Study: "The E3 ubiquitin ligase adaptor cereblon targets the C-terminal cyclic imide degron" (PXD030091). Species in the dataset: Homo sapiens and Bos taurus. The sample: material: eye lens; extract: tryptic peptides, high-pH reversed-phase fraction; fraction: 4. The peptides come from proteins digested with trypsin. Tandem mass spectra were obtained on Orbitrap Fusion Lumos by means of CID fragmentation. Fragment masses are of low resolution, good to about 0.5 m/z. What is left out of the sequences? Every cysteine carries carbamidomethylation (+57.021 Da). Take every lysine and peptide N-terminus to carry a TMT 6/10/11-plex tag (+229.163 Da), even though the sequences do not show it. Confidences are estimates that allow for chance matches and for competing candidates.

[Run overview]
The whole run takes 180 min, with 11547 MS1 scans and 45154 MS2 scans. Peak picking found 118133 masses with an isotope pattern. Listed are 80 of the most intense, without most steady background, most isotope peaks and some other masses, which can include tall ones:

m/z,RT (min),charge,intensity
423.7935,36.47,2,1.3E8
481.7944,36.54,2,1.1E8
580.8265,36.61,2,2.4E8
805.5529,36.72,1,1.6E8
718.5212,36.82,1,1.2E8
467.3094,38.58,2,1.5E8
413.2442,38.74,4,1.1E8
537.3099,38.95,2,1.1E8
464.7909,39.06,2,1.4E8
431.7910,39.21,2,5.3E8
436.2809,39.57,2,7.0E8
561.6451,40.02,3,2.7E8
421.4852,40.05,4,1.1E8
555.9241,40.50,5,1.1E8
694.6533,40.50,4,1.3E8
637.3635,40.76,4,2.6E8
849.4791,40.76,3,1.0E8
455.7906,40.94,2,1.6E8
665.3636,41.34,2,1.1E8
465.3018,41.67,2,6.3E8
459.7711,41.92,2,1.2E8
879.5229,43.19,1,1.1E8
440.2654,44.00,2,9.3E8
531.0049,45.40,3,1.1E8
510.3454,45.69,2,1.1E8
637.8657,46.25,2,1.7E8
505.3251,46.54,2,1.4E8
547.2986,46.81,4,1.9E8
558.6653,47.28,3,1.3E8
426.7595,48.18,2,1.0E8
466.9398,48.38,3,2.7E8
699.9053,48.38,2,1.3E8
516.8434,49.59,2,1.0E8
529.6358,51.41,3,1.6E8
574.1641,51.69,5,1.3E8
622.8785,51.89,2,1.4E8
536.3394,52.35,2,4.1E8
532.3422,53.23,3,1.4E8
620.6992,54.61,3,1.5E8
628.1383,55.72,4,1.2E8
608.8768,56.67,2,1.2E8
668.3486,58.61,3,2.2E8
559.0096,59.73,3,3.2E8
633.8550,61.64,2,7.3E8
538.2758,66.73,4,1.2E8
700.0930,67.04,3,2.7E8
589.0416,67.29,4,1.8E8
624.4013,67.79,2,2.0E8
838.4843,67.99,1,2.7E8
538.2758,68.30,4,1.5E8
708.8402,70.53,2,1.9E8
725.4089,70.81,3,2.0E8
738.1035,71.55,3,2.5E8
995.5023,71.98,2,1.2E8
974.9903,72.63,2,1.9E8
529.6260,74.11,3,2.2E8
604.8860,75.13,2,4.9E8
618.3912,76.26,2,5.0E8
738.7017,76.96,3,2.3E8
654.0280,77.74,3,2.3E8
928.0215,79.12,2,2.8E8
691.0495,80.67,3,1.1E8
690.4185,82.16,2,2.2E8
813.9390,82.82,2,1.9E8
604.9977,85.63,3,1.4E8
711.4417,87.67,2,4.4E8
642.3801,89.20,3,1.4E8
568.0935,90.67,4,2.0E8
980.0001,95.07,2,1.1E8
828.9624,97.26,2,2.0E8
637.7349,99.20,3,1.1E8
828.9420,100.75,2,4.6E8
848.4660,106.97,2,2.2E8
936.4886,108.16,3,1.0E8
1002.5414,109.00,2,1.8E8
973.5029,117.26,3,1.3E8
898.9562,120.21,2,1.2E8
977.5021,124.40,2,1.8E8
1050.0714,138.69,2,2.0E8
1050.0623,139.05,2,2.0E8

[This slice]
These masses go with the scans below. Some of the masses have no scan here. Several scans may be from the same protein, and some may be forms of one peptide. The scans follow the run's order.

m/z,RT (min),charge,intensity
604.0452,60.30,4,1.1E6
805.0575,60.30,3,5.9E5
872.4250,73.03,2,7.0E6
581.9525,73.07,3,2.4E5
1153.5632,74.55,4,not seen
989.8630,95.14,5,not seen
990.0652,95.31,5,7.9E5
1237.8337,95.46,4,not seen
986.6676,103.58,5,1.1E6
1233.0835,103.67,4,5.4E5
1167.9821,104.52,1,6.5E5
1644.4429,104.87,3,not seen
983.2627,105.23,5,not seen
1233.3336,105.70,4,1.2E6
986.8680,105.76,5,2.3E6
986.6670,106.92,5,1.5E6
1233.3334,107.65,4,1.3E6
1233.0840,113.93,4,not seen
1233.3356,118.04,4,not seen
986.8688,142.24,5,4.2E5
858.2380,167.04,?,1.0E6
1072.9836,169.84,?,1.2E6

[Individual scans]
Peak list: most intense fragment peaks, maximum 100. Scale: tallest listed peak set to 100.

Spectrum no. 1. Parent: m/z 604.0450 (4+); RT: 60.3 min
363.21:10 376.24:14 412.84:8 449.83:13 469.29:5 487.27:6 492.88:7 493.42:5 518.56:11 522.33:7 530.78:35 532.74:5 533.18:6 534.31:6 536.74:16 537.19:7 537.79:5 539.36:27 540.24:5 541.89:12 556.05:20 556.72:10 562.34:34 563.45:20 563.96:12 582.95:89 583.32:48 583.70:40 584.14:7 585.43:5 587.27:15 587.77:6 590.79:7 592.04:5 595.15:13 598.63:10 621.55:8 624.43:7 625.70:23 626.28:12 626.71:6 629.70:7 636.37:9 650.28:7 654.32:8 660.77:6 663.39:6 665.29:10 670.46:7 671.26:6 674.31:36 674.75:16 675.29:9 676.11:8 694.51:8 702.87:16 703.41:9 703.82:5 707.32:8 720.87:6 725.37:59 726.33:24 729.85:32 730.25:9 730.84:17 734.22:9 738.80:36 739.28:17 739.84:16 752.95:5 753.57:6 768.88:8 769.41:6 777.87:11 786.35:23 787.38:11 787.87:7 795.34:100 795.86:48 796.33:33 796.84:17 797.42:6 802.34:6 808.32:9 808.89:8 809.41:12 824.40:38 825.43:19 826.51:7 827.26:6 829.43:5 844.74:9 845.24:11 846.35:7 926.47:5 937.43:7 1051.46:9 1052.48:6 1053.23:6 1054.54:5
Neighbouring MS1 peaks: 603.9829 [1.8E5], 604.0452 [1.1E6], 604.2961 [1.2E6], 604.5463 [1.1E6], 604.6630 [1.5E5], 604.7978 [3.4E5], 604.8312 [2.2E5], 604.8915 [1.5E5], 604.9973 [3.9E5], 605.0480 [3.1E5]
Ranked matches:
1. GFQYVLECDHHSGDYK (99%)
Source protein: Beta-crystallin A4 (CRYBA4, P11842)
Peak identities: 795.34 (y(11)^2+); 725.37 (b(4)); 824.40 (b(5)); 738.80 (y(10)^2+); 674.31 (y(9)^2+); 530.78 (y(11)^3+); 562.34 (b(3)); 539.36 (y(2)); 726.33 (b(4) M+1); 825.43 (b(5) M+1); 376.24 (y(1)); 845.24 (y(12)^2+); 636.37 (y(3)-18); 808.32 (b(11)^2+); 654.32 (y(3)); 937.43 (b(6)); 540.24 (y(2) M+1); 926.47 (y(13)^2+); 1054.54 (y(7)-18)

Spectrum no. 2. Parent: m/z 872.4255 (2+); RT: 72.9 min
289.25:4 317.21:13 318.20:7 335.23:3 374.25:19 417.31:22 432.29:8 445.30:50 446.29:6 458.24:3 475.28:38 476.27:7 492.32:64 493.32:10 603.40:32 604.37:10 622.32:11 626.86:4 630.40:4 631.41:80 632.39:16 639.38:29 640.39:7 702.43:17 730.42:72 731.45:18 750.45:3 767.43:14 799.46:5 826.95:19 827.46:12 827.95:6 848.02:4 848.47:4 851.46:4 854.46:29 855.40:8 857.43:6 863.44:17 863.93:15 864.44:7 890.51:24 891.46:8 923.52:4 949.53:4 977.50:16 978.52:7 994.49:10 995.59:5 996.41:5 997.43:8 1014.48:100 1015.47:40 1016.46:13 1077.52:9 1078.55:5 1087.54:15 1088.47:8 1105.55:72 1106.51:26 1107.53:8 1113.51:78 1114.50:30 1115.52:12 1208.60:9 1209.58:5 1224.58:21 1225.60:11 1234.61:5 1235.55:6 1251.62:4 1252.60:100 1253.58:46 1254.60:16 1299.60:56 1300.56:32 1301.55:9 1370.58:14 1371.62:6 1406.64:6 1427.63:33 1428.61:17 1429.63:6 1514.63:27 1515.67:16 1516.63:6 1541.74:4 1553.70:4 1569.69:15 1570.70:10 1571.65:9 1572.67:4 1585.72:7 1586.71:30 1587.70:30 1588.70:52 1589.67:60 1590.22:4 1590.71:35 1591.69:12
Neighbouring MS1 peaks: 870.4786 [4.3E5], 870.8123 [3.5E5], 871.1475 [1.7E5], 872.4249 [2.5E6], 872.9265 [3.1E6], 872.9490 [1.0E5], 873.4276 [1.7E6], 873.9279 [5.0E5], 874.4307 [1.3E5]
Ranked matches:
1. SGAWVCSQFPGYR (99%)
Source protein: Beta-crystallin A4 (CRYBA4, P11842)
Peak identities: 1252.60 (b(9)); 1014.48 (y(8)); 631.41 (b(4)); 1113.51 (y(9)); 730.42 (b(5)); 1105.55 (b(8)); 492.32 (y(4)); 1299.60 (y(10)); 445.30 (b(3)); 1253.58 (b(9) M+1); 1015.47 (y(8) M+1); 475.28 (y(4)-17); 1427.63 (y(12)); 1300.56 (y(10) M+1); 603.40 (a(4)); 1114.50 (y(9) M+1); 639.38 (y(5)); 854.46 (y(7)); 1106.51 (b(8) M+1); 890.51 (b(6)); 417.31 (a(3)); 1224.58 (a(9)); 374.25 (b(2)); 731.45 (b(5) M+1); 863.44 (precursor-18^2+); 1428.61 (y(12) M+1); 702.43 (a(5)); 632.39 (b(4) M+1); 977.50 (b(7)); 1569.69 (b(12)); 1087.54 (b(8)-18); 767.43 (y(6)); 1370.58 (y(11)); 317.21 (b(1)); 622.32 (y(5)-17); 493.32 (y(4) M+1); 1570.70 (b(12) M+1); 1077.52 (a(8)); 855.40 (y(7) M+1); 891.46 (b(6) M+1); 997.43 (y(8)-17); 476.27 (y(4)-17 M+1); 978.52 (b(7) M+1); 640.39 (y(5) M+1); 446.29 (b(3) M+1); 1406.64 (b(11)); 1235.55 (b(9)-17); 1371.62 (y(11) M+1); 996.41 (y(8)-18); 1234.61 (b(9)-18); 1541.74 (a(12)); 289.25 (a(1)); 949.53 (a(7)); 750.45 (y(6)-17)

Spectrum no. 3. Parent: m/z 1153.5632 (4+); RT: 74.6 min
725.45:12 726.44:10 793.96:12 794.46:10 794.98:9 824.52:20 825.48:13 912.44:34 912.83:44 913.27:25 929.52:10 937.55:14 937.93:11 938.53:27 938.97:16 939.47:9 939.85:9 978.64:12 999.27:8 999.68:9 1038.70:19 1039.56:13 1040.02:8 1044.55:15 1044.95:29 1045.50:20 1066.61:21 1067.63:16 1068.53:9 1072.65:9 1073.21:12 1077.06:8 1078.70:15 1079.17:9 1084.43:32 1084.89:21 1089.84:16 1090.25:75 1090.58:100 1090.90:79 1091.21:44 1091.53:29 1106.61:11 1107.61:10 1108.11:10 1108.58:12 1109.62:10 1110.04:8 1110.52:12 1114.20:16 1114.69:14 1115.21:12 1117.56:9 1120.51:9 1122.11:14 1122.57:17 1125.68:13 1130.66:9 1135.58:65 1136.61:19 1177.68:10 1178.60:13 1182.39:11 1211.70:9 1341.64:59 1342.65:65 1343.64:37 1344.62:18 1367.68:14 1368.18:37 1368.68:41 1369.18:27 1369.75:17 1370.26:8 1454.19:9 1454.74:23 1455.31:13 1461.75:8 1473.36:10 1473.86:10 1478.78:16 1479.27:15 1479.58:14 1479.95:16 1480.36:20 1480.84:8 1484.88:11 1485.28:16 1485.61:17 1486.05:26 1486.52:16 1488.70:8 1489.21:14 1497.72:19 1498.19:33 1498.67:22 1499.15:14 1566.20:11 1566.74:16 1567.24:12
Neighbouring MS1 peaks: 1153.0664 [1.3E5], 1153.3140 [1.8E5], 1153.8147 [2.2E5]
Ranked matches:
1. GFQYVLECDHHSGDYKHFREWGSHAQ[+0.9840]TFQVQSIR as its M+2 isotope (45%)
2. GFQYVLECDHHSGDYKHFREWGSHAQTFQVQSIR as its M+3 isotope (20%)
3. GFQYVLECDHHSGDYKHFREWGSHAQTFQVQ[+0.9840]SIR as its M+2 isotope (10%)
4. GFQYVLECDHHSGDYKHFREWGSHAQTFQ[+0.9840]VQSIR as its M+2 isotope (10%)
Source protein: Beta-crystallin A4 (CRYBA4, P11842)
Peak identities (best match): 1090.25 (y(25)^3+); 1341.64 (b(9)); 912.83 (y(20)^3+); 1368.68 (y(20)^2+); 1498.19 (y(23)^2+); 1066.61 (b(7)); 824.52 (b(5)); 1067.63 (b(7) M+1); 1478.78 (b(10)); 937.55 (b(6)); 1178.60 (y(10)); 825.48 (b(5) M+1); 725.45 (b(4)); 978.64 (y(8)); 1108.11 (y(18)^2+); 1454.19 (y(22)^2+)

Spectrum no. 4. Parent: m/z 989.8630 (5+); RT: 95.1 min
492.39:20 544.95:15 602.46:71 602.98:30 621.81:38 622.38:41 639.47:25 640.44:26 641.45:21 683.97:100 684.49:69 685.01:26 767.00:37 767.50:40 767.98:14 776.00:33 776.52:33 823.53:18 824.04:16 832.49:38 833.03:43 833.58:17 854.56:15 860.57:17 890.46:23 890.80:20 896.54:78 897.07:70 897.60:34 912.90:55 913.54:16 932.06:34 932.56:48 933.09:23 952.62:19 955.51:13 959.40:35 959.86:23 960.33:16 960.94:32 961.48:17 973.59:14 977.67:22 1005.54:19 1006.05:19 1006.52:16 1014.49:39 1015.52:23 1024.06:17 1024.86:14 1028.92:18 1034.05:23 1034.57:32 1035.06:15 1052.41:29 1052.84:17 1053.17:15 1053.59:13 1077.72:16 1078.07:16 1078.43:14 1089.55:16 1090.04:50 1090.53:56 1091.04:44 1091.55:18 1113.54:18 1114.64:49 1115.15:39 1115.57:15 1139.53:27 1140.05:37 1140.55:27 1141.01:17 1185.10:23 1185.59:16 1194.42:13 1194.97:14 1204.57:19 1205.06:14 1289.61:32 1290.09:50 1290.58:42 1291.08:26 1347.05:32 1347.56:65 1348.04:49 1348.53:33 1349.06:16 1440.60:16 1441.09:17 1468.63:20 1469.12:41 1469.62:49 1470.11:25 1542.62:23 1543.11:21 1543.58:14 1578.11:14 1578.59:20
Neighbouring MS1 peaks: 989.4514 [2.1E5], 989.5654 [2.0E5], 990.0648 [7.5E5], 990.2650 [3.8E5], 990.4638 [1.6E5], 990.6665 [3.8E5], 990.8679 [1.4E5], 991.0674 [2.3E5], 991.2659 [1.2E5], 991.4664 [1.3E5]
Compared with scan 2, this peptide measures about 3201.44 Da heavier. Recurring here: that scan's y(4), y(5), y(6), y(7), y(8) and y(9).
Ranked matches:
1. KGELSDDYPSLQAM[+15.9949]GWDGNEVGSFHVHSGAWVCSQFPGYR (99%)
Source protein: Beta-crystallin A4 (CRYBA4, P11842)
Peak identities: 683.97 (b(8)^2+); 896.54 (b(12)^2+); 602.46 (b(7)^2+); 1347.56 (y(24)^2+); 1090.04 (y(19)^2+); 1469.12 (y(26)^2+); 767.50 (y(6)); 1014.49 (y(8)); 832.49 (b(11)^2+); 932.06 (b(13)^2+); 776.00 (b(10)^2+); 1289.61 (y(23)^2+); 1139.53 (y(20)^2+); 639.47 (y(5)); 1542.62 (y(27)^2+); 1015.52 (y(8) M+1); 1034.05 (b(15)^2+); 492.39 (y(4)); 1005.54 (b(14)^2+); 1113.54 (y(9)); 1440.60 (y(25)^2+); 1185.59 (b(7)-18); 854.56 (y(7)); 544.95 (b(6)^2+); 973.59 (b(5)); 955.51 (b(5)-18)

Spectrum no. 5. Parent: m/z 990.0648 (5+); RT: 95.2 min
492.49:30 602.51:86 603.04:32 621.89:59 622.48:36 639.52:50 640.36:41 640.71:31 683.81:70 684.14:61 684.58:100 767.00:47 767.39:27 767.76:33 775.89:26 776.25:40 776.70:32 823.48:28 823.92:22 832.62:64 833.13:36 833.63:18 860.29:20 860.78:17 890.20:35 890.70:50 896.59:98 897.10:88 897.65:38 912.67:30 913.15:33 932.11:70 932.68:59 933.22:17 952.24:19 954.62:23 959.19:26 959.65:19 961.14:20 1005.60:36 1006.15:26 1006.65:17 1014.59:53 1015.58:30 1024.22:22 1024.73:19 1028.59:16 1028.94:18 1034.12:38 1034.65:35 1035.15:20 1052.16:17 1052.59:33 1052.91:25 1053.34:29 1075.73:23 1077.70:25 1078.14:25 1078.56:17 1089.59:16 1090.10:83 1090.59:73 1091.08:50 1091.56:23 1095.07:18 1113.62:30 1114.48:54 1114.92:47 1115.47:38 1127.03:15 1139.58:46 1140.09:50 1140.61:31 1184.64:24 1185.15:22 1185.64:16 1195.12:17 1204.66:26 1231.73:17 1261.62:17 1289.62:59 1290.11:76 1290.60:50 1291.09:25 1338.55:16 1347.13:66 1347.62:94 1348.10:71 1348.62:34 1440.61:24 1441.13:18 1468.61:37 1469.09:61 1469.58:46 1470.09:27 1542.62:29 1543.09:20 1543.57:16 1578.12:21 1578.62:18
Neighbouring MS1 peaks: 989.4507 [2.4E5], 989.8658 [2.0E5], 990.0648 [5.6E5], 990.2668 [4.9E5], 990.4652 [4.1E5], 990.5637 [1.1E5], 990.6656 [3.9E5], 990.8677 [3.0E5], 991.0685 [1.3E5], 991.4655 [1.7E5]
Ranked matches:
1. KGELSDDYPSLQAM[+15.9949]GWDGN[+0.9840]EVGSFHVHSGAWVCSQFPGYR (35%)
2. KGELSDDYPSLQAM[+15.9949]GWDGNEVGSFHVHSGAWVCSQ[+0.9840]FPGYR (15%)
3. KGELSDDYPSLQAM[+15.9949]GWDGNEVGSFHVHSGAWVCSQFPGYR as its M+1 isotope (15%)
Source protein: Beta-crystallin A4 (CRYBA4, P11842), if the peptide is right
Peak identities (best match): 896.59 (b(12)^2+); 1347.62 (y(24)^2+); 602.51 (b(7)^2+); 1290.11 (y(23)^2+); 932.11 (b(13)^2+); 832.62 (b(11)^2+); 684.14 (b(8)^2+); 1469.09 (y(26)^2+); 1014.59 (y(8)); 639.52 (y(5)); 1139.58 (y(20)^2+); 1034.12 (b(15)^2+); 1005.60 (b(14)^2+); 1052.59 (y(28)^3+); 492.49 (y(4)); 1113.62 (y(9)); 1015.58 (y(8) M+1); 1542.62 (y(27)^2+); 767.39 (y(6)); 775.89 (b(10)^2+); 1184.64 (b(17)^2+); 1440.61 (y(25)^2+); 1578.12 (y(28)^2+); 1028.94 (y(27)^3+); 1261.62 (y(22)^2+); 1127.03 (b(16)^2+ or y(30)-18^3+)

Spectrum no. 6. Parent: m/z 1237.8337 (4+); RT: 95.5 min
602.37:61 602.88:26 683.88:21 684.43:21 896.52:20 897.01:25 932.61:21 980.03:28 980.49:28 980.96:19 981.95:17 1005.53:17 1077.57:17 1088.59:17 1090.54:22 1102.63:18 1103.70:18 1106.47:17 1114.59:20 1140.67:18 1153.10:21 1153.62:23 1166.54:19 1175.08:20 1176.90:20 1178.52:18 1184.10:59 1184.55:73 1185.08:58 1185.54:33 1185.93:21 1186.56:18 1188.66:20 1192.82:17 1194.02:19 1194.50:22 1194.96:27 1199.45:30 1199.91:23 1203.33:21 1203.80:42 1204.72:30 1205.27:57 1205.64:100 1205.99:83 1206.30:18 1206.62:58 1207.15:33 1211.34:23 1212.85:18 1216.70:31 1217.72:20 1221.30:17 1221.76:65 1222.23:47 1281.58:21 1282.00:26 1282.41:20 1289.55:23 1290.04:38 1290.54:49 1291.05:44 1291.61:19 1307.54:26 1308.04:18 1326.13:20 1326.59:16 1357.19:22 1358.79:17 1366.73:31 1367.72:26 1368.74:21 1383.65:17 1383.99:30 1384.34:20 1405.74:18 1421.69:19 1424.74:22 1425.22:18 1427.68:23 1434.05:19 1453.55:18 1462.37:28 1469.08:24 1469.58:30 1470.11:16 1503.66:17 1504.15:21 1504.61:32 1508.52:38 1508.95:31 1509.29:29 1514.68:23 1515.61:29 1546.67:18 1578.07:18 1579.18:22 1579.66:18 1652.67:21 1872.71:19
Ranked matches:
1. KGELSDDYPSLQAM[+15.9949]GWDGNEVGSFHVHSGAWVCSQ[+0.9840]FPGYR as its M+2 isotope (45%)
2. KGELSDDYPSLQAM[+15.9949]GWDGNEVGSFHVHSGAWVCSQFPGYR as its M+3 isotope (30%)
3. KGELSDDYPSLQAM[+15.9949]GWDGN[+0.9840]EVGSFHVHSGAWVCSQFPGYR as its M+2 isotope (15%)
Source protein: Beta-crystallin A4 (CRYBA4, P11842)
Peak identities (best match): 1184.55 (b(17)^2+); 602.37 (b(7)^2+); 1290.54 (y(23)^2+); 1203.80 (b(7)); 1366.73 (b(8)); 1515.61 (y(13)); 980.03 (y(26)^3+); 1367.72 (b(8) M+1); 1469.08 (y(26)^2+); 1194.50 (y(32)^3+); 1090.54 (y(19)^2+); 683.88 (b(8)^2+); 1652.67 (y(14)); 896.52 (b(12)^2+); 1384.34 (b(21)^2+); 1114.59 (y(9)); 1872.71 (y(33)^2+); 1578.07 (y(28)^2+); 1088.59 (b(6)); 1005.53 (b(14)^2+)

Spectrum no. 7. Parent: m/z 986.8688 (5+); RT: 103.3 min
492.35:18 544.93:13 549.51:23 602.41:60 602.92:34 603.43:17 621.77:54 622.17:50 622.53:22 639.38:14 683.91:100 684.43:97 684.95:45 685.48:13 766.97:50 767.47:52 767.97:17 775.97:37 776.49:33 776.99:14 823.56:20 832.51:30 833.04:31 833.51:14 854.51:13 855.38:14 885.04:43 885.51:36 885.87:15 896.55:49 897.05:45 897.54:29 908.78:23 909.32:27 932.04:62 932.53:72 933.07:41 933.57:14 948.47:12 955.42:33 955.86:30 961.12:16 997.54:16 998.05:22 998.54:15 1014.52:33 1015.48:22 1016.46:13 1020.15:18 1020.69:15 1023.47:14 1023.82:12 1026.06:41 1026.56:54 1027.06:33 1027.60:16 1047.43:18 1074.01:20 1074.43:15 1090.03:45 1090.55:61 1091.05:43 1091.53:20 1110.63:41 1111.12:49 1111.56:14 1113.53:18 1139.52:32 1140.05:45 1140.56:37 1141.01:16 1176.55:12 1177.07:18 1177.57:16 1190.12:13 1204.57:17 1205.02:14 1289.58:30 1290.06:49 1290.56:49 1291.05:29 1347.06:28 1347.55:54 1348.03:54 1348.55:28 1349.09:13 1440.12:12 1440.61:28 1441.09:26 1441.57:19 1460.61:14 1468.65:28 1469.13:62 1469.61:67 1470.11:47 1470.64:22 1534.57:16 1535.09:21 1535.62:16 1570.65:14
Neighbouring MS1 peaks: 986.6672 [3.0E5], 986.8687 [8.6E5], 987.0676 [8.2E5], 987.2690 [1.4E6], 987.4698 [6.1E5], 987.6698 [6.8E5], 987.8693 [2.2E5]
Ranked matches:
1. KGELSDDYPSLQAMGWDGNEVGSFHVHSGAWVCSQFPGYR as its M+1 isotope (75%)
Source protein: Beta-crystallin A4 (CRYBA4, P11842), if the peptide is right
Peak identities: 683.91 (b(8)^2+); 932.04 (b(13)^2+); 1469.13 (y(26)^2+); 602.41 (b(7)^2+); 1347.55 (y(24)^2+); 767.47 (y(6)); 1290.06 (y(23)^2+); 896.55 (b(12)^2+); 1026.06 (b(15)^2+); 775.97 (b(10)^2+); 1014.52 (y(8)); 1139.52 (y(20)^2+ or b(27)^3+); 832.51 (b(11)^2+); 1440.61 (y(25)^2+); 1015.48 (y(8) M+1); 492.35 (y(4)); 1113.53 (y(9)); 997.54 (b(14)^2+ or y(8)-17); 1534.57 (y(27)^2+); 639.38 (y(5)); 544.93 (b(6)^2+); 854.51 (y(7)); 1176.55 (b(17)^2+)

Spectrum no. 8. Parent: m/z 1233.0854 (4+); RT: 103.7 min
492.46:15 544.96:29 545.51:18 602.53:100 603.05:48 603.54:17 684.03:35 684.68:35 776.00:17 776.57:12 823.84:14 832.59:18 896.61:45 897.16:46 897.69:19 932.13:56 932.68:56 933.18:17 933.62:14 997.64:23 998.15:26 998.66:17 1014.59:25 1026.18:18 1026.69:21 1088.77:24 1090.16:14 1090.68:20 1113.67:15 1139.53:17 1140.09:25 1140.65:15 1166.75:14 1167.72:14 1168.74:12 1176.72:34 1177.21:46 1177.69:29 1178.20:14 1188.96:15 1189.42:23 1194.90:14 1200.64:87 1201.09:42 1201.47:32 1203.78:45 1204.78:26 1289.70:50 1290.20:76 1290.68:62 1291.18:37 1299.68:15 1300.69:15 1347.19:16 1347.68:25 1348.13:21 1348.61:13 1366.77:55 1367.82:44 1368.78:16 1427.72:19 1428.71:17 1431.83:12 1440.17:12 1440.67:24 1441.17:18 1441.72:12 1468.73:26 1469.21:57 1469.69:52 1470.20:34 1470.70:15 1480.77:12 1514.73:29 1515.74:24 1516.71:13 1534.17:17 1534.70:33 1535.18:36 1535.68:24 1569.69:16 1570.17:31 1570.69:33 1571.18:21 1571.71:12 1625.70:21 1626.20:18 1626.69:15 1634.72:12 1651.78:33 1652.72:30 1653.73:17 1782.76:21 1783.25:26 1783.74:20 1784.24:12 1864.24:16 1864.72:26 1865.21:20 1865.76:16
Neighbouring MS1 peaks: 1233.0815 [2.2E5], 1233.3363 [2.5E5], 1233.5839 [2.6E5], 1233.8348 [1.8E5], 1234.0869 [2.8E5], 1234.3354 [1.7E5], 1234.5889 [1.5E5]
Relative to scan 4, this peptide measures about 15.97 Da lighter. Shared peaks include that scan's b(13)^2+, y(4), y(8), y(9), y(23)^2+, y(24)^2+, y(25)^2+ and y(26)^2+. Shifted by that mass, divided by the ion's charge: that scan's b(15)^2+ to 1026.18, y(27)^2+ to 1534.17.
Ranked matches:
1. KGELSDDYPSLQAMGWDGNEVGSFHVHSGAWVCSQFPGYR (99%)
Source protein: Beta-crystallin A4 (CRYBA4, P11842)
Peak identities: 602.53 (b(7)^2+); 932.13 (b(13)^2+); 1366.77 (b(8)); 1289.70 (y(23)^2+); 896.61 (b(12)^2+); 1203.78 (b(7)); 1367.82 (b(8) M+1); 684.03 (b(8)^2+); 1176.72 (b(17)^2+); 1651.78 (y(14)); 1570.17 (y(28)^2+); 1652.72 (y(14) M+1); 544.96 (b(6)^2+); 1514.73 (y(13)); 1204.78 (b(7) M+1); 1468.73 (y(26)^2+); 1014.59 (y(8)); 1515.74 (y(13) M+1); 1088.77 (b(6)); 1782.76 (y(32)^2+); 1427.72 (y(12)); 1026.18 (b(15)^2+); 832.59 (b(11)^2+); 1139.53 (y(20)^2+ or b(27)^3+); 776.00 (b(10)^2+); 1534.17 (y(27)^2+); 1428.71 (y(12) M+1); 1864.24 (y(33)^2+); 1347.19 (y(24)^2+); 1299.68 (y(10)); 1300.69 (y(10) M+1); 492.46 (y(4)); 1113.67 (y(9)); 1634.72 (y(14)-17); 1440.17 (y(25)^2+)

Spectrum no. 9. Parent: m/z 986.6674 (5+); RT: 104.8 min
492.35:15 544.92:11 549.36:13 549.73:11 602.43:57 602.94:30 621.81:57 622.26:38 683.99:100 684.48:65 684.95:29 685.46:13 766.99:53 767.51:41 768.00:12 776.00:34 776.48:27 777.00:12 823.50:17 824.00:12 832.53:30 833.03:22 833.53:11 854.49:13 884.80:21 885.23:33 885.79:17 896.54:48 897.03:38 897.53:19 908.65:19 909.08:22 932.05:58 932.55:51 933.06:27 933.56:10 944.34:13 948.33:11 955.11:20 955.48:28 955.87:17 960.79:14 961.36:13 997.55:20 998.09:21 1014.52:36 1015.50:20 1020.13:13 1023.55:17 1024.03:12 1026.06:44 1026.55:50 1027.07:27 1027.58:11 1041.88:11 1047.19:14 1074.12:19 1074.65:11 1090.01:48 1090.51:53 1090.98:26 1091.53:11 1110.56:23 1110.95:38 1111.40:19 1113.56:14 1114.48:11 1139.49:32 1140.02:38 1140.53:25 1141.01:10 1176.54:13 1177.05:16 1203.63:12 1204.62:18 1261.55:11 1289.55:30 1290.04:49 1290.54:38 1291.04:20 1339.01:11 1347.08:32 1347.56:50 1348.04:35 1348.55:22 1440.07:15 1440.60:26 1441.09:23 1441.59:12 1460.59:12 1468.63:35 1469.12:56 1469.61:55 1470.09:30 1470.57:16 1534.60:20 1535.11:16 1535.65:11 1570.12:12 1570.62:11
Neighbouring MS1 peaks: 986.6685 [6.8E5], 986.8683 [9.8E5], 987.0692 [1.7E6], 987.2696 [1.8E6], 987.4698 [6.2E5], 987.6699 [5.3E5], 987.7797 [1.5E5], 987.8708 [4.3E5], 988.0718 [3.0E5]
The same neutral mass as scan 8, at another charge. Recurring here: scan 8's y(4), y(8), y(9), y(23)^2+, y(24)^2+, y(26)^2+, y(27)^2+ and y(28)^2+.
Ranked matches:
1. KGELSDDYPSLQAMGWDGNEVGSFHVHSGAWVCSQFPGYR (99%)
Source protein: Beta-crystallin A4 (CRYBA4, P11842)
Peak identities: 683.99 (b(8)^2+); 932.05 (b(13)^2+); 602.43 (b(7)^2+); 1469.12 (y(26)^2+); 1347.56 (y(24)^2+); 1290.04 (y(23)^2+); 896.54 (b(12)^2+); 1026.06 (b(15)^2+); 767.51 (y(6)); 1140.02 (y(20)^2+); 1014.52 (y(8)); 776.00 (b(10)^2+); 832.53 (b(11)^2+); 1534.60 (y(27)^2+); 997.55 (b(14)^2+ or y(8)-17); 1015.50 (y(8) M+1); 492.35 (y(4)); 1113.56 (y(9)); 854.49 (y(7)); 1570.12 (y(28)^2+); 1203.63 (b(7)); 544.92 (b(6)^2+); 1114.48 (y(9) M+1)

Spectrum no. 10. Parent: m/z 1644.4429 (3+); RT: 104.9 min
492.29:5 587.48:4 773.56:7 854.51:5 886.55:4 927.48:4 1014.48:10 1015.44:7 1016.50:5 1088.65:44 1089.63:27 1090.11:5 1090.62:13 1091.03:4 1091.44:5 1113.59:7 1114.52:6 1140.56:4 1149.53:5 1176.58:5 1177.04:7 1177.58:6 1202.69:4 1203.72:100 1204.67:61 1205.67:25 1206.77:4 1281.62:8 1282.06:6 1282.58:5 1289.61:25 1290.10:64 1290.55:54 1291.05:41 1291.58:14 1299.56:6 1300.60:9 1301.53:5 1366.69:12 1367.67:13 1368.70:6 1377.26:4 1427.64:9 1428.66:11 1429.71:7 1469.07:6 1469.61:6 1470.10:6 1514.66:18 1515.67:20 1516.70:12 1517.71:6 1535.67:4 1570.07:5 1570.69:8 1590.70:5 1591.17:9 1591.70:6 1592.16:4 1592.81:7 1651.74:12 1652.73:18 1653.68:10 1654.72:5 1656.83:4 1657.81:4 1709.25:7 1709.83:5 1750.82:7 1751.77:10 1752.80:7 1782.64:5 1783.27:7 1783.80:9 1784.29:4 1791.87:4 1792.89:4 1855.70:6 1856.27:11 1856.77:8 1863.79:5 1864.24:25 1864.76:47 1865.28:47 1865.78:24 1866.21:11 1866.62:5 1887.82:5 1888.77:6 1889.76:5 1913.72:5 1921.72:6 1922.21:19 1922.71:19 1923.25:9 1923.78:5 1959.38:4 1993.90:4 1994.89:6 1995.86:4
Ranked matches:
1. KGELSDDYPSLQAMGWDGN[+0.9840]EVGSFHVHSGAWVCSQFPGYR as its M+1 isotope (45%)
2. KGELSDDYPSLQ[+0.9840]AMGWDGNEVGSFHVHSGAWVCSQFPGYR as its M+1 isotope (25%)
3. KGELSDDYPSLQAMGWDGNEVGSFHVHSGAWVCSQFPGYR as its M+2 isotope (15%)
Source protein: Beta-crystallin A4 (CRYBA4, P11842)
Peak identities (best match): 1203.72 (b(7)); 1290.10 (y(23)^2+); 1204.67 (b(7) M+1); 1864.76 (y(33)^2+); 1088.65 (b(6)); 1089.63 (b(6) M+1); 1515.67 (y(13) M+1); 1922.21 (y(34)^2+); 1514.66 (y(13)); 1367.67 (b(21)-18^2+); 1366.69 (b(8)); 1651.74 (y(14)); 1014.48 (y(8)); 1591.17 (b(25)^2+); 1427.64 (y(12)); 773.56 (b(3)); 1750.82 (y(15)); 1113.59 (y(9)); 1015.44 (y(8) M+1); 1299.56 (y(10)); 1888.77 (y(16) M+1); 1469.07 (y(26)^2+); 1114.52 (y(9) M+1); 1887.82 (y(16)); 1176.58 (b(17)^2+); 492.29 (y(4)); 1792.89 (b(12) M+1); 886.55 (b(4)); 1791.87 (b(12)); 587.48 (b(1))

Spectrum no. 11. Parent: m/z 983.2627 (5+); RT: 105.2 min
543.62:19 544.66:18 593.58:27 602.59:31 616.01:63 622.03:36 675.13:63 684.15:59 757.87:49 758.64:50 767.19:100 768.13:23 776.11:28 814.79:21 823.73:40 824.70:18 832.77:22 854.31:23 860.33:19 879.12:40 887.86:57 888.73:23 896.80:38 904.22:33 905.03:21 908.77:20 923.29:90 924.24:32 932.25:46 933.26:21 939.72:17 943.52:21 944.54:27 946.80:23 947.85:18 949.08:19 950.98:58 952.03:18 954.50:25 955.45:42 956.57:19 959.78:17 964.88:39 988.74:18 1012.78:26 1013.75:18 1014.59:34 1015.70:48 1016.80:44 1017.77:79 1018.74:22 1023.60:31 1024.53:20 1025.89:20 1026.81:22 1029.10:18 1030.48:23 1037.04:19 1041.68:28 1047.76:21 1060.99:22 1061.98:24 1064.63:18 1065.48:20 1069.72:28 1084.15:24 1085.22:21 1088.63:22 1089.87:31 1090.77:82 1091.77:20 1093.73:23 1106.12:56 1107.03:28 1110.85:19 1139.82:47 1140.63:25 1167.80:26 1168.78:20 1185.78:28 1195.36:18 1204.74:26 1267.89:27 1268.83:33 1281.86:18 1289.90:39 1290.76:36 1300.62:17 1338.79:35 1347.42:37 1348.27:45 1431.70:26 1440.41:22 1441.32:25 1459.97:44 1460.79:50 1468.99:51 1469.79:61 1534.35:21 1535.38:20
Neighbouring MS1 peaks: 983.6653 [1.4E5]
Ranked matches:
1. KGELSDDYPSLQ[-17.0265]AMGWDGNEVGSFHVHSGAWVCSQFPGYR (25%)
2. KGELSDDYPSLQAMGWDGN[-17.0265]EVGSFHVHSGAWVCSQFPGYR (10%)
Source protein: Beta-crystallin A4 (CRYBA4, P11842), if the peptide is right
Peak identities (best match): 767.19 (y(6)); 1017.77 (b(15)^2+); 684.15 (b(8)^2+); 1468.99 (y(26)^2+); 1139.82 (y(20)^2+); 1289.90 (y(23)^2+); 1347.42 (y(24)^2+); 1014.59 (y(8)); 602.59 (b(7)^2+); 776.11 (b(10)^2+); 944.54 (y(16)^2+); 854.31 (y(7)); 768.13 (y(6) M+1); 1088.63 (b(6)); 1534.35 (y(27)^2+); 860.33 (y(23)^3+); 1110.85 (b(16)^2+)

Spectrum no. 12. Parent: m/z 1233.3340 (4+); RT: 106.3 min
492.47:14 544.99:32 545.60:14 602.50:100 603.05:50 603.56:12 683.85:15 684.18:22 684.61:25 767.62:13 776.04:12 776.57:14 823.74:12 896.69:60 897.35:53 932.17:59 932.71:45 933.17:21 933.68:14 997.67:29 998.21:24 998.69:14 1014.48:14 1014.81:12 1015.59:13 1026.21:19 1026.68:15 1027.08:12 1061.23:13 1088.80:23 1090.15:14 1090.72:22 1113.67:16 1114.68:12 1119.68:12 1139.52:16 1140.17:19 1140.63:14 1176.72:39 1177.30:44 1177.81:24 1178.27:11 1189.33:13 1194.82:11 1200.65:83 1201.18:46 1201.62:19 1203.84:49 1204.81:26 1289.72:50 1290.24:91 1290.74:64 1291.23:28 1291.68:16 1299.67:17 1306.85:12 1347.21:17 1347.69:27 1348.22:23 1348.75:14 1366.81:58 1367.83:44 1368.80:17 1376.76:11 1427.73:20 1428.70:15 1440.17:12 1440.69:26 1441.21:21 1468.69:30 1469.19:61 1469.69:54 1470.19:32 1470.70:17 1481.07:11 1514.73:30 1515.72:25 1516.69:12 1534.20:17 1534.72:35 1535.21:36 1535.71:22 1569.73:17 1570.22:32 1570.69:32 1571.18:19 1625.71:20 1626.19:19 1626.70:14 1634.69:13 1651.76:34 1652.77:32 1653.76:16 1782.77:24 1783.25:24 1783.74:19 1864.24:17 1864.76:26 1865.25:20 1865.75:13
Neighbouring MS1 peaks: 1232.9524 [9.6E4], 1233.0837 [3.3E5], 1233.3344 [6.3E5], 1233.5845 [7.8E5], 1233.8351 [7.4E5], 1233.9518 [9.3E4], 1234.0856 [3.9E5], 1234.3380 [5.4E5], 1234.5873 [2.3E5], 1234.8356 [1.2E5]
Ranked matches:
1. KGELSDDYPSLQAMGWDGNEVGSFHVHSGAWVCSQFPGYR as its M+1 isotope (55%)
2. KGELSDDYPSLQ[+0.9840]AMGWDGNEVGSFHVHSGAWVCSQFPGYR (15%)
3. KGELSDDYPSLQAMGWDGN[+0.9840]EVGSFHVHSGAWVCSQFPGYR (15%)
Source protein: Beta-crystallin A4 (CRYBA4, P11842)
Peak identities (best match): 602.50 (b(7)^2+); 896.69 (b(12)^2+); 932.17 (b(13)^2+); 1366.81 (b(8)); 1289.72 (y(23)^2+); 1203.84 (b(7)); 1367.83 (b(8) M+1); 1176.72 (b(17)^2+); 1651.76 (y(14)); 1652.77 (y(14) M+1); 544.99 (b(6)^2+); 1468.69 (y(26)^2+); 1514.73 (y(13)); 1204.81 (b(7) M+1); 1515.72 (y(13) M+1); 1782.77 (y(32)^2+); 1088.80 (b(6)); 684.18 (b(8)^2+); 1427.73 (y(12)); 1026.21 (b(15)^2+); 1534.20 (y(27)^2+); 1569.73 (y(28)^2+); 1299.67 (y(10)); 1347.21 (y(24)^2+); 1864.24 (y(33)^2+); 1113.67 (y(9)); 1139.52 (y(20)^2+ or b(27)^3+); 1428.70 (y(12) M+1); 492.47 (y(4)); 1014.48 (y(8)); 767.62 (y(6)); 1634.69 (y(14)-17); 1114.68 (y(9) M+1); 776.04 (b(10)^2+); 1440.17 (y(25)^2+)

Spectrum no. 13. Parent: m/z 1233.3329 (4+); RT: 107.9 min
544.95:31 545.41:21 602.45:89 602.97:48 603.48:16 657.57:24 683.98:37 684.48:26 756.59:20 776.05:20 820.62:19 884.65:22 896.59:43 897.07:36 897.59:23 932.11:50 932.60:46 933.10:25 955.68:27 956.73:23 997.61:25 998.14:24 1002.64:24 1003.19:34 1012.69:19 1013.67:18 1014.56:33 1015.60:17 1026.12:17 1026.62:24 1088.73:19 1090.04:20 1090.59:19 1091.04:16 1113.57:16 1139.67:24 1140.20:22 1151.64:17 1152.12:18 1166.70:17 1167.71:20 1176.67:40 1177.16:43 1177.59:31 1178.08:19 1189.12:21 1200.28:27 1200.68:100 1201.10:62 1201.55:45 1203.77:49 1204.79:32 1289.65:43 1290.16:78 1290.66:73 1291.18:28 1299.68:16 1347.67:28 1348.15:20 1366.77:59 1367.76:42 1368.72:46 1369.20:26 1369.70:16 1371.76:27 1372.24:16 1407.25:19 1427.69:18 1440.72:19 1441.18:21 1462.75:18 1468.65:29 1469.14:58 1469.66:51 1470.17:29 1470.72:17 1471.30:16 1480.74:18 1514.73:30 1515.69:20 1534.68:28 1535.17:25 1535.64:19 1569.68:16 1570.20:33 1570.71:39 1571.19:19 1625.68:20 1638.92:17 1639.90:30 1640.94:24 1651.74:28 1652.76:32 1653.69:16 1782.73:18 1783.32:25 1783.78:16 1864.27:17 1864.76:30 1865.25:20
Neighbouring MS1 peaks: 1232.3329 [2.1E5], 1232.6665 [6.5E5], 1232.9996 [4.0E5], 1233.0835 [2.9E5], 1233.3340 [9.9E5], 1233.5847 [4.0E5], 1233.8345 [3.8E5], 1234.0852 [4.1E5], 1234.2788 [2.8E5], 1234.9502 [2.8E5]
Against scan 8, this peptide measures about 0.99 Da heavier. The peaks in common include that scan's y(12), y(13), y(14), y(23)^2+, y(24)^2+, y(26)^2+, y(28)^2+ and y(32)^2+.
Ranked matches:
1. KGELSDDYPSLQAMGWDGN[+0.9840]EVGSFHVHSGAWVCSQFPGYR (55%)
2. KGELSDDYPSLQAMGWDGNEVGSFHVHSGAWVCSQFPGYR as its M+1 isotope (20%)
3. KGELSDDYPSLQ[+0.9840]AMGWDGNEVGSFHVHSGAWVCSQFPGYR (5%)
Source protein: Beta-crystallin A4 (CRYBA4, P11842), if the peptide is right
Peak identities (best match): 602.45 (b(7)^2+); 1290.16 (y(23)^2+); 1366.77 (b(8)); 1469.14 (y(26)^2+); 932.11 (b(13)^2+); 1203.77 (b(7)); 896.59 (b(12)^2+); 1367.76 (b(8) M+1); 1176.67 (b(17)^2+); 683.98 (b(8)^2+); 1014.56 (y(8)); 1570.20 (y(28)^2+); 1204.79 (b(7) M+1); 1652.76 (y(14) M+1); 544.95 (b(6)^2+); 1864.76 (y(33)^2+); 1514.73 (y(13)); 1534.68 (y(27)^2+); 1651.74 (y(14)); 1347.67 (y(24)^2+); 955.68 (b(5)-18); 997.61 (b(14)^2+ or y(8)-17); 1189.12 (y(32)^3+); 1090.04 (y(19)^2+ or y(29)^3+); 1515.69 (y(13) M+1); 776.05 (b(10)^2+); 756.59 (b(3)-17); 1088.73 (b(6)); 1440.72 (y(25)^2+); 1427.69 (y(12)); 1782.73 (y(32)^2+); 1026.12 (b(15)^2+); 1015.60 (y(8) M+1); 1113.57 (y(9)); 1299.68 (y(10))

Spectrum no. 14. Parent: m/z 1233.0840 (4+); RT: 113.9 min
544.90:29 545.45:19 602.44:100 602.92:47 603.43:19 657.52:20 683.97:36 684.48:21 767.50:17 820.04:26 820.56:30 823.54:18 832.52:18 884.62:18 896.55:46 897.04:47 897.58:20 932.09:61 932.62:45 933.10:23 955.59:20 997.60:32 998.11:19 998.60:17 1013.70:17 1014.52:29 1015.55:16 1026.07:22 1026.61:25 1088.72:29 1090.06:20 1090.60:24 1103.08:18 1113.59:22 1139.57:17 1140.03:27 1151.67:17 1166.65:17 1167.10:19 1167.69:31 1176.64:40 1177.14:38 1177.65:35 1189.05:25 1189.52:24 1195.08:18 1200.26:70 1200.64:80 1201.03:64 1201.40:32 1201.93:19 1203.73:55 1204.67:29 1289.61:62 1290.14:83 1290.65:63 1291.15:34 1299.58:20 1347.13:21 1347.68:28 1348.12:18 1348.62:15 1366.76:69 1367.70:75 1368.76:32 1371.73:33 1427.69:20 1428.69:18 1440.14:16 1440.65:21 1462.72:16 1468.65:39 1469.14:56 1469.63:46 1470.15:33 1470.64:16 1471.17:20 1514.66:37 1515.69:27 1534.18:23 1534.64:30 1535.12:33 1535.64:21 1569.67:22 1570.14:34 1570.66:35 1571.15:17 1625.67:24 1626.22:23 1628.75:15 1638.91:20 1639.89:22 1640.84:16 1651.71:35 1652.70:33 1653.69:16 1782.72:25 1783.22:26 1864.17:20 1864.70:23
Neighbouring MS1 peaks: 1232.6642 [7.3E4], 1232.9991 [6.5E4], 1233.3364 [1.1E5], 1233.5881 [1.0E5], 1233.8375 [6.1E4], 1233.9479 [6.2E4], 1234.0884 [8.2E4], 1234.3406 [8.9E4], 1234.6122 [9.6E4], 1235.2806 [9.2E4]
The same precursor as scan 8, but 10 min later. The peaks in common include that scan's y(23)^2+, y(24)^2+, y(25)^2+, y(26)^2+, y(27)^2+, y(28)^2+, y(32)^2+ and y(33)^2+.
Ranked matches:
1. KGELSDDYPSLQAMGWDGNEVGSFHVHSGAWVCSQFPGYR (99%)
Source protein: Beta-crystallin A4 (CRYBA4, P11842)
Peak identities: 602.44 (b(7)^2+); 1366.76 (b(8)); 1289.61 (y(23)^2+); 932.09 (b(13)^2+); 1469.14 (y(26)^2+); 1203.73 (b(7)); 896.55 (b(12)^2+); 1176.64 (b(17)^2+); 1514.66 (y(13)); 683.97 (b(8)^2+); 1651.71 (y(14)); 1570.14 (y(28)^2+); 1652.70 (y(14) M+1); 997.60 (b(14)^2+); 1534.64 (y(27)^2+); 544.90 (b(6)^2+); 1204.67 (b(7) M+1); 1088.72 (b(6)); 1014.52 (y(8)); 1140.03 (y(20)^2+); 1515.69 (y(13) M+1); 1782.72 (y(32)^2+); 1113.59 (y(9)); 1026.07 (b(15)^2+); 1347.13 (y(24)^2+); 955.59 (b(5)-18); 1299.58 (y(10)); 1864.17 (y(33)^2+); 1427.69 (y(12)); 832.52 (b(11)^2+); 1428.69 (y(12) M+1); 767.50 (y(6)); 1440.14 (y(25)^2+); 1015.55 (y(8) M+1)

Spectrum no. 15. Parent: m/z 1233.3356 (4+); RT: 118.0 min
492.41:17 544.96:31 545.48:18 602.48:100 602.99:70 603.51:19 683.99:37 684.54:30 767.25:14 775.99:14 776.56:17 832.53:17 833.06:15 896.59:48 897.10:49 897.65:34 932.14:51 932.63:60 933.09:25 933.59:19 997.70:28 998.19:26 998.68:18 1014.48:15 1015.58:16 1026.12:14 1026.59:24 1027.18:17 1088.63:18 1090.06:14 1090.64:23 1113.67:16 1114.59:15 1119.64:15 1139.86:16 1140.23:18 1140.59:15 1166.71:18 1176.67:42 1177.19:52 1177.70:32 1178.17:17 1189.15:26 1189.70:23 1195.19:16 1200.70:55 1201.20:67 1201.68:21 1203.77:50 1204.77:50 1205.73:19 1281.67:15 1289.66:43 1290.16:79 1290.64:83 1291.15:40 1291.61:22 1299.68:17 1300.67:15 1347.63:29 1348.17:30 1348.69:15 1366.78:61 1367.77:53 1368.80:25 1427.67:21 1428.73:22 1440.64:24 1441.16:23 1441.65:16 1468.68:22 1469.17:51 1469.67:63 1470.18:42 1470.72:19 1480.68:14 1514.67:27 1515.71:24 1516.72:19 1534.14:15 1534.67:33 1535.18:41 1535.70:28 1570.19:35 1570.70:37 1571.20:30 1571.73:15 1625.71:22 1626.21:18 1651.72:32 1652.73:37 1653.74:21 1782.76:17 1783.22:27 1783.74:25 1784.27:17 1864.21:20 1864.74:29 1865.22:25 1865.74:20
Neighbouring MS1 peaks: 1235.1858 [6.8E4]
Ranked matches:
1. KGELSDDYPSLQAMGWDGNEVGSFHVHSGAWVCSQFPGYR as its M+1 isotope (35%)
2. KGELSDDYPSLQAMGWDGN[+0.9840]EVGSFHVHSGAWVCSQFPGYR (25%)
3. KGELSDDYPSLQAMGWDGNEVGSFHVHSGAWVCSQ[+0.9840]FPGYR (15%)
Source protein: Beta-crystallin A4 (CRYBA4, P11842), if the peptide is right
Peak identities (best match): 602.48 (b(7)^2+); 1366.78 (b(8)); 1367.77 (b(8) M+1); 932.14 (b(13)^2+); 1203.77 (b(7)); 896.59 (b(12)^2+); 1289.66 (y(23)^2+); 1176.67 (b(17)^2+); 683.99 (b(8)^2+); 1652.73 (y(14) M+1); 1534.67 (y(27)^2+); 1651.72 (y(14)); 544.96 (b(6)^2+); 997.70 (b(14)^2+); 1514.67 (y(13)); 1440.64 (y(25)^2+); 1515.71 (y(13) M+1); 1468.68 (y(26)^2+); 1428.73 (y(12) M+1); 1427.67 (y(12)); 1864.21 (y(33)^2+); 1088.63 (b(6)); 1299.68 (y(10)); 1782.76 (y(32)^2+); 492.41 (y(4)); 832.53 (b(11)^2+); 1113.67 (y(9)); 1139.86 (y(20)^2+); 1014.48 (y(8)); 1300.67 (y(10) M+1); 775.99 (b(10)^2+); 767.25 (y(6)); 1026.12 (b(15)^2+)

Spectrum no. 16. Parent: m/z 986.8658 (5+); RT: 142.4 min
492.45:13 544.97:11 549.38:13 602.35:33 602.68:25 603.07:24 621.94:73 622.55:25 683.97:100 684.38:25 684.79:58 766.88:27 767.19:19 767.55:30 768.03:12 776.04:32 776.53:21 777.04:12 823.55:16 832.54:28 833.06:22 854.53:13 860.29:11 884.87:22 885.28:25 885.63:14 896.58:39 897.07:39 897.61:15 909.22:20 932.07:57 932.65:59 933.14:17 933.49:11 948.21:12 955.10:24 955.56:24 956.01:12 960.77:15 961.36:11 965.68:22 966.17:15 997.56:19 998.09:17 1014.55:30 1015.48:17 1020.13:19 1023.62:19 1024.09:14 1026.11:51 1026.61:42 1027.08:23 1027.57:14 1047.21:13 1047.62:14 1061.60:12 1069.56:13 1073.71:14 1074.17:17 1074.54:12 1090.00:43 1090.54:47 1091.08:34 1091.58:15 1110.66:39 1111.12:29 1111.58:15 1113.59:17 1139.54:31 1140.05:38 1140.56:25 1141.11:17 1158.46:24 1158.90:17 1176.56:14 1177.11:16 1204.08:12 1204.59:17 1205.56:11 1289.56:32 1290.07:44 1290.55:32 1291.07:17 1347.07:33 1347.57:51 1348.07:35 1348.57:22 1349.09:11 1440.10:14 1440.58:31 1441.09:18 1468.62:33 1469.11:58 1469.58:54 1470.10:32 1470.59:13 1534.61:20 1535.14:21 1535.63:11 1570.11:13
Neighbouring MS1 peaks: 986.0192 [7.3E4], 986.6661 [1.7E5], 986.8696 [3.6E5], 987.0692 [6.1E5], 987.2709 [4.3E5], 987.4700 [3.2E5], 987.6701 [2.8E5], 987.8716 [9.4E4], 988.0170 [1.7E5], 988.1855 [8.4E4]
Ranked matches:
1. KGELSDDYPSLQAMGWDGN[+0.9840]EVGSFHVHSGAWVCSQFPGYR (50%)
2. KGELSDDYPSLQAMGWDGNEVGSFHVHSGAWVCSQFPGYR as its M+1 isotope (15%)
3. KGELSDDYPSLQ[+0.9840]AMGWDGNEVGSFHVHSGAWVCSQFPGYR (5%)
Source protein: Beta-crystallin A4 (CRYBA4, P11842), if the peptide is right
Peak identities (best match): 683.97 (b(8)^2+); 1469.11 (y(26)^2+); 932.07 (b(13)^2+); 1347.57 (y(24)^2+); 1026.11 (b(15)^2+); 1290.07 (y(23)^2+); 1090.00 (y(29)^3+ or y(19)^2+); 896.58 (b(12)^2+); 602.35 (b(7)^2+); 776.04 (b(10)^2+); 1139.54 (y(20)^2+); 1440.58 (y(25)^2+); 767.55 (y(6)); 1014.55 (y(8)); 832.54 (b(11)^2+); 955.56 (b(5)-18); 1534.61 (y(27)^2+); 997.56 (b(14)^2+ or y(8)-17); 1015.48 (y(8) M+1); 1113.59 (y(9)); 1176.56 (b(17)^2+); 1570.11 (y(28)^2+); 854.53 (y(7)); 492.45 (y(4)); 1204.08 (y(21)^2+); 544.97 (b(6)^2+)

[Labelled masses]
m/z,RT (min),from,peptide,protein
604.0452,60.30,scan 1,GFQYVLECDHHSGDYK,CRYBA4
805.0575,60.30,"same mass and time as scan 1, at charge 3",GFQYVLECDHHSGDYK,CRYBA4
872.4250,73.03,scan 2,SGAWVCSQFPGYR,CRYBA4
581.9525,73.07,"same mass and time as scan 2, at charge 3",SGAWVCSQFPGYR,CRYBA4
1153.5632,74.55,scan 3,GFQYVLECDHHSGDYKHFREWGSHAQ[+0.9840]TFQVQSIR as its M+2 isotope (uncertain),CRYBA4
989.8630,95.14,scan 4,KGELSDDYPSLQAM[+15.9949]GWDGNEVGSFHVHSGAWVCSQFPGYR,CRYBA4
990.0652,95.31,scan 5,KGELSDDYPSLQAM[+15.9949]GWDGN[+0.9840]EVGSFHVHSGAWVCSQFPGYR (only a guess),"CRYBA4, if the peptide is right"
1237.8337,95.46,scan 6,KGELSDDYPSLQAM[+15.9949]GWDGNEVGSFHVHSGAWVCSQ[+0.9840]FPGYR as its M+2 isotope (uncertain),CRYBA4
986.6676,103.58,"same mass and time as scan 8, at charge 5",KGELSDDYPSLQAMGWDGNEVGSFHVHSGAWVCSQFPGYR,CRYBA4
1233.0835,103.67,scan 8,KGELSDDYPSLQAMGWDGNEVGSFHVHSGAWVCSQFPGYR,CRYBA4
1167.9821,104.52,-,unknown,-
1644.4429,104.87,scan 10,KGELSDDYPSLQAMGWDGN[+0.9840]EVGSFHVHSGAWVCSQFPGYR as its M+1 isotope (uncertain),CRYBA4
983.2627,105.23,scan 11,KGELSDDYPSLQ[-17.0265]AMGWDGNEVGSFHVHSGAWVCSQFPGYR (only a guess),"CRYBA4, if the peptide is right"
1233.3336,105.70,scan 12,KGELSDDYPSLQAMGWDGNEVGSFHVHSGAWVCSQFPGYR as its M+1 isotope (modification uncertain),CRYBA4
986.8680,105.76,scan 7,KGELSDDYPSLQAMGWDGNEVGSFHVHSGAWVCSQFPGYR as its M+1 isotope (uncertain),"CRYBA4, if the peptide is right"
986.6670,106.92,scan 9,KGELSDDYPSLQAMGWDGNEVGSFHVHSGAWVCSQFPGYR,CRYBA4
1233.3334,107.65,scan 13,KGELSDDYPSLQAMGWDGN[+0.9840]EVGSFHVHSGAWVCSQFPGYR (uncertain),"CRYBA4, if the peptide is right"
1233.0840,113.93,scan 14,KGELSDDYPSLQAMGWDGNEVGSFHVHSGAWVCSQFPGYR,CRYBA4
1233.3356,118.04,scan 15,KGELSDDYPSLQAMGWDGNEVGSFHVHSGAWVCSQFPGYR as its M+1 isotope (only a guess),"CRYBA4, if the peptide is right"
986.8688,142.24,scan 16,KGELSDDYPSLQAMGWDGN[+0.9840]EVGSFHVHSGAWVCSQFPGYR (only a guess),"CRYBA4, if the peptide is right"
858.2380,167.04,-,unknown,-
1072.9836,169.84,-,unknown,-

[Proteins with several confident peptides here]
- Scans 1, 2, 3, 4, 6, 8, 9, 10, 12 and 14: 4 peptides of Beta-crystallin A4 (CRYBA4, P11842). These scans cover residues 133-206 of its 210 residues. Scans 5, 7, 11, 13, 15 and 16 may belong here too.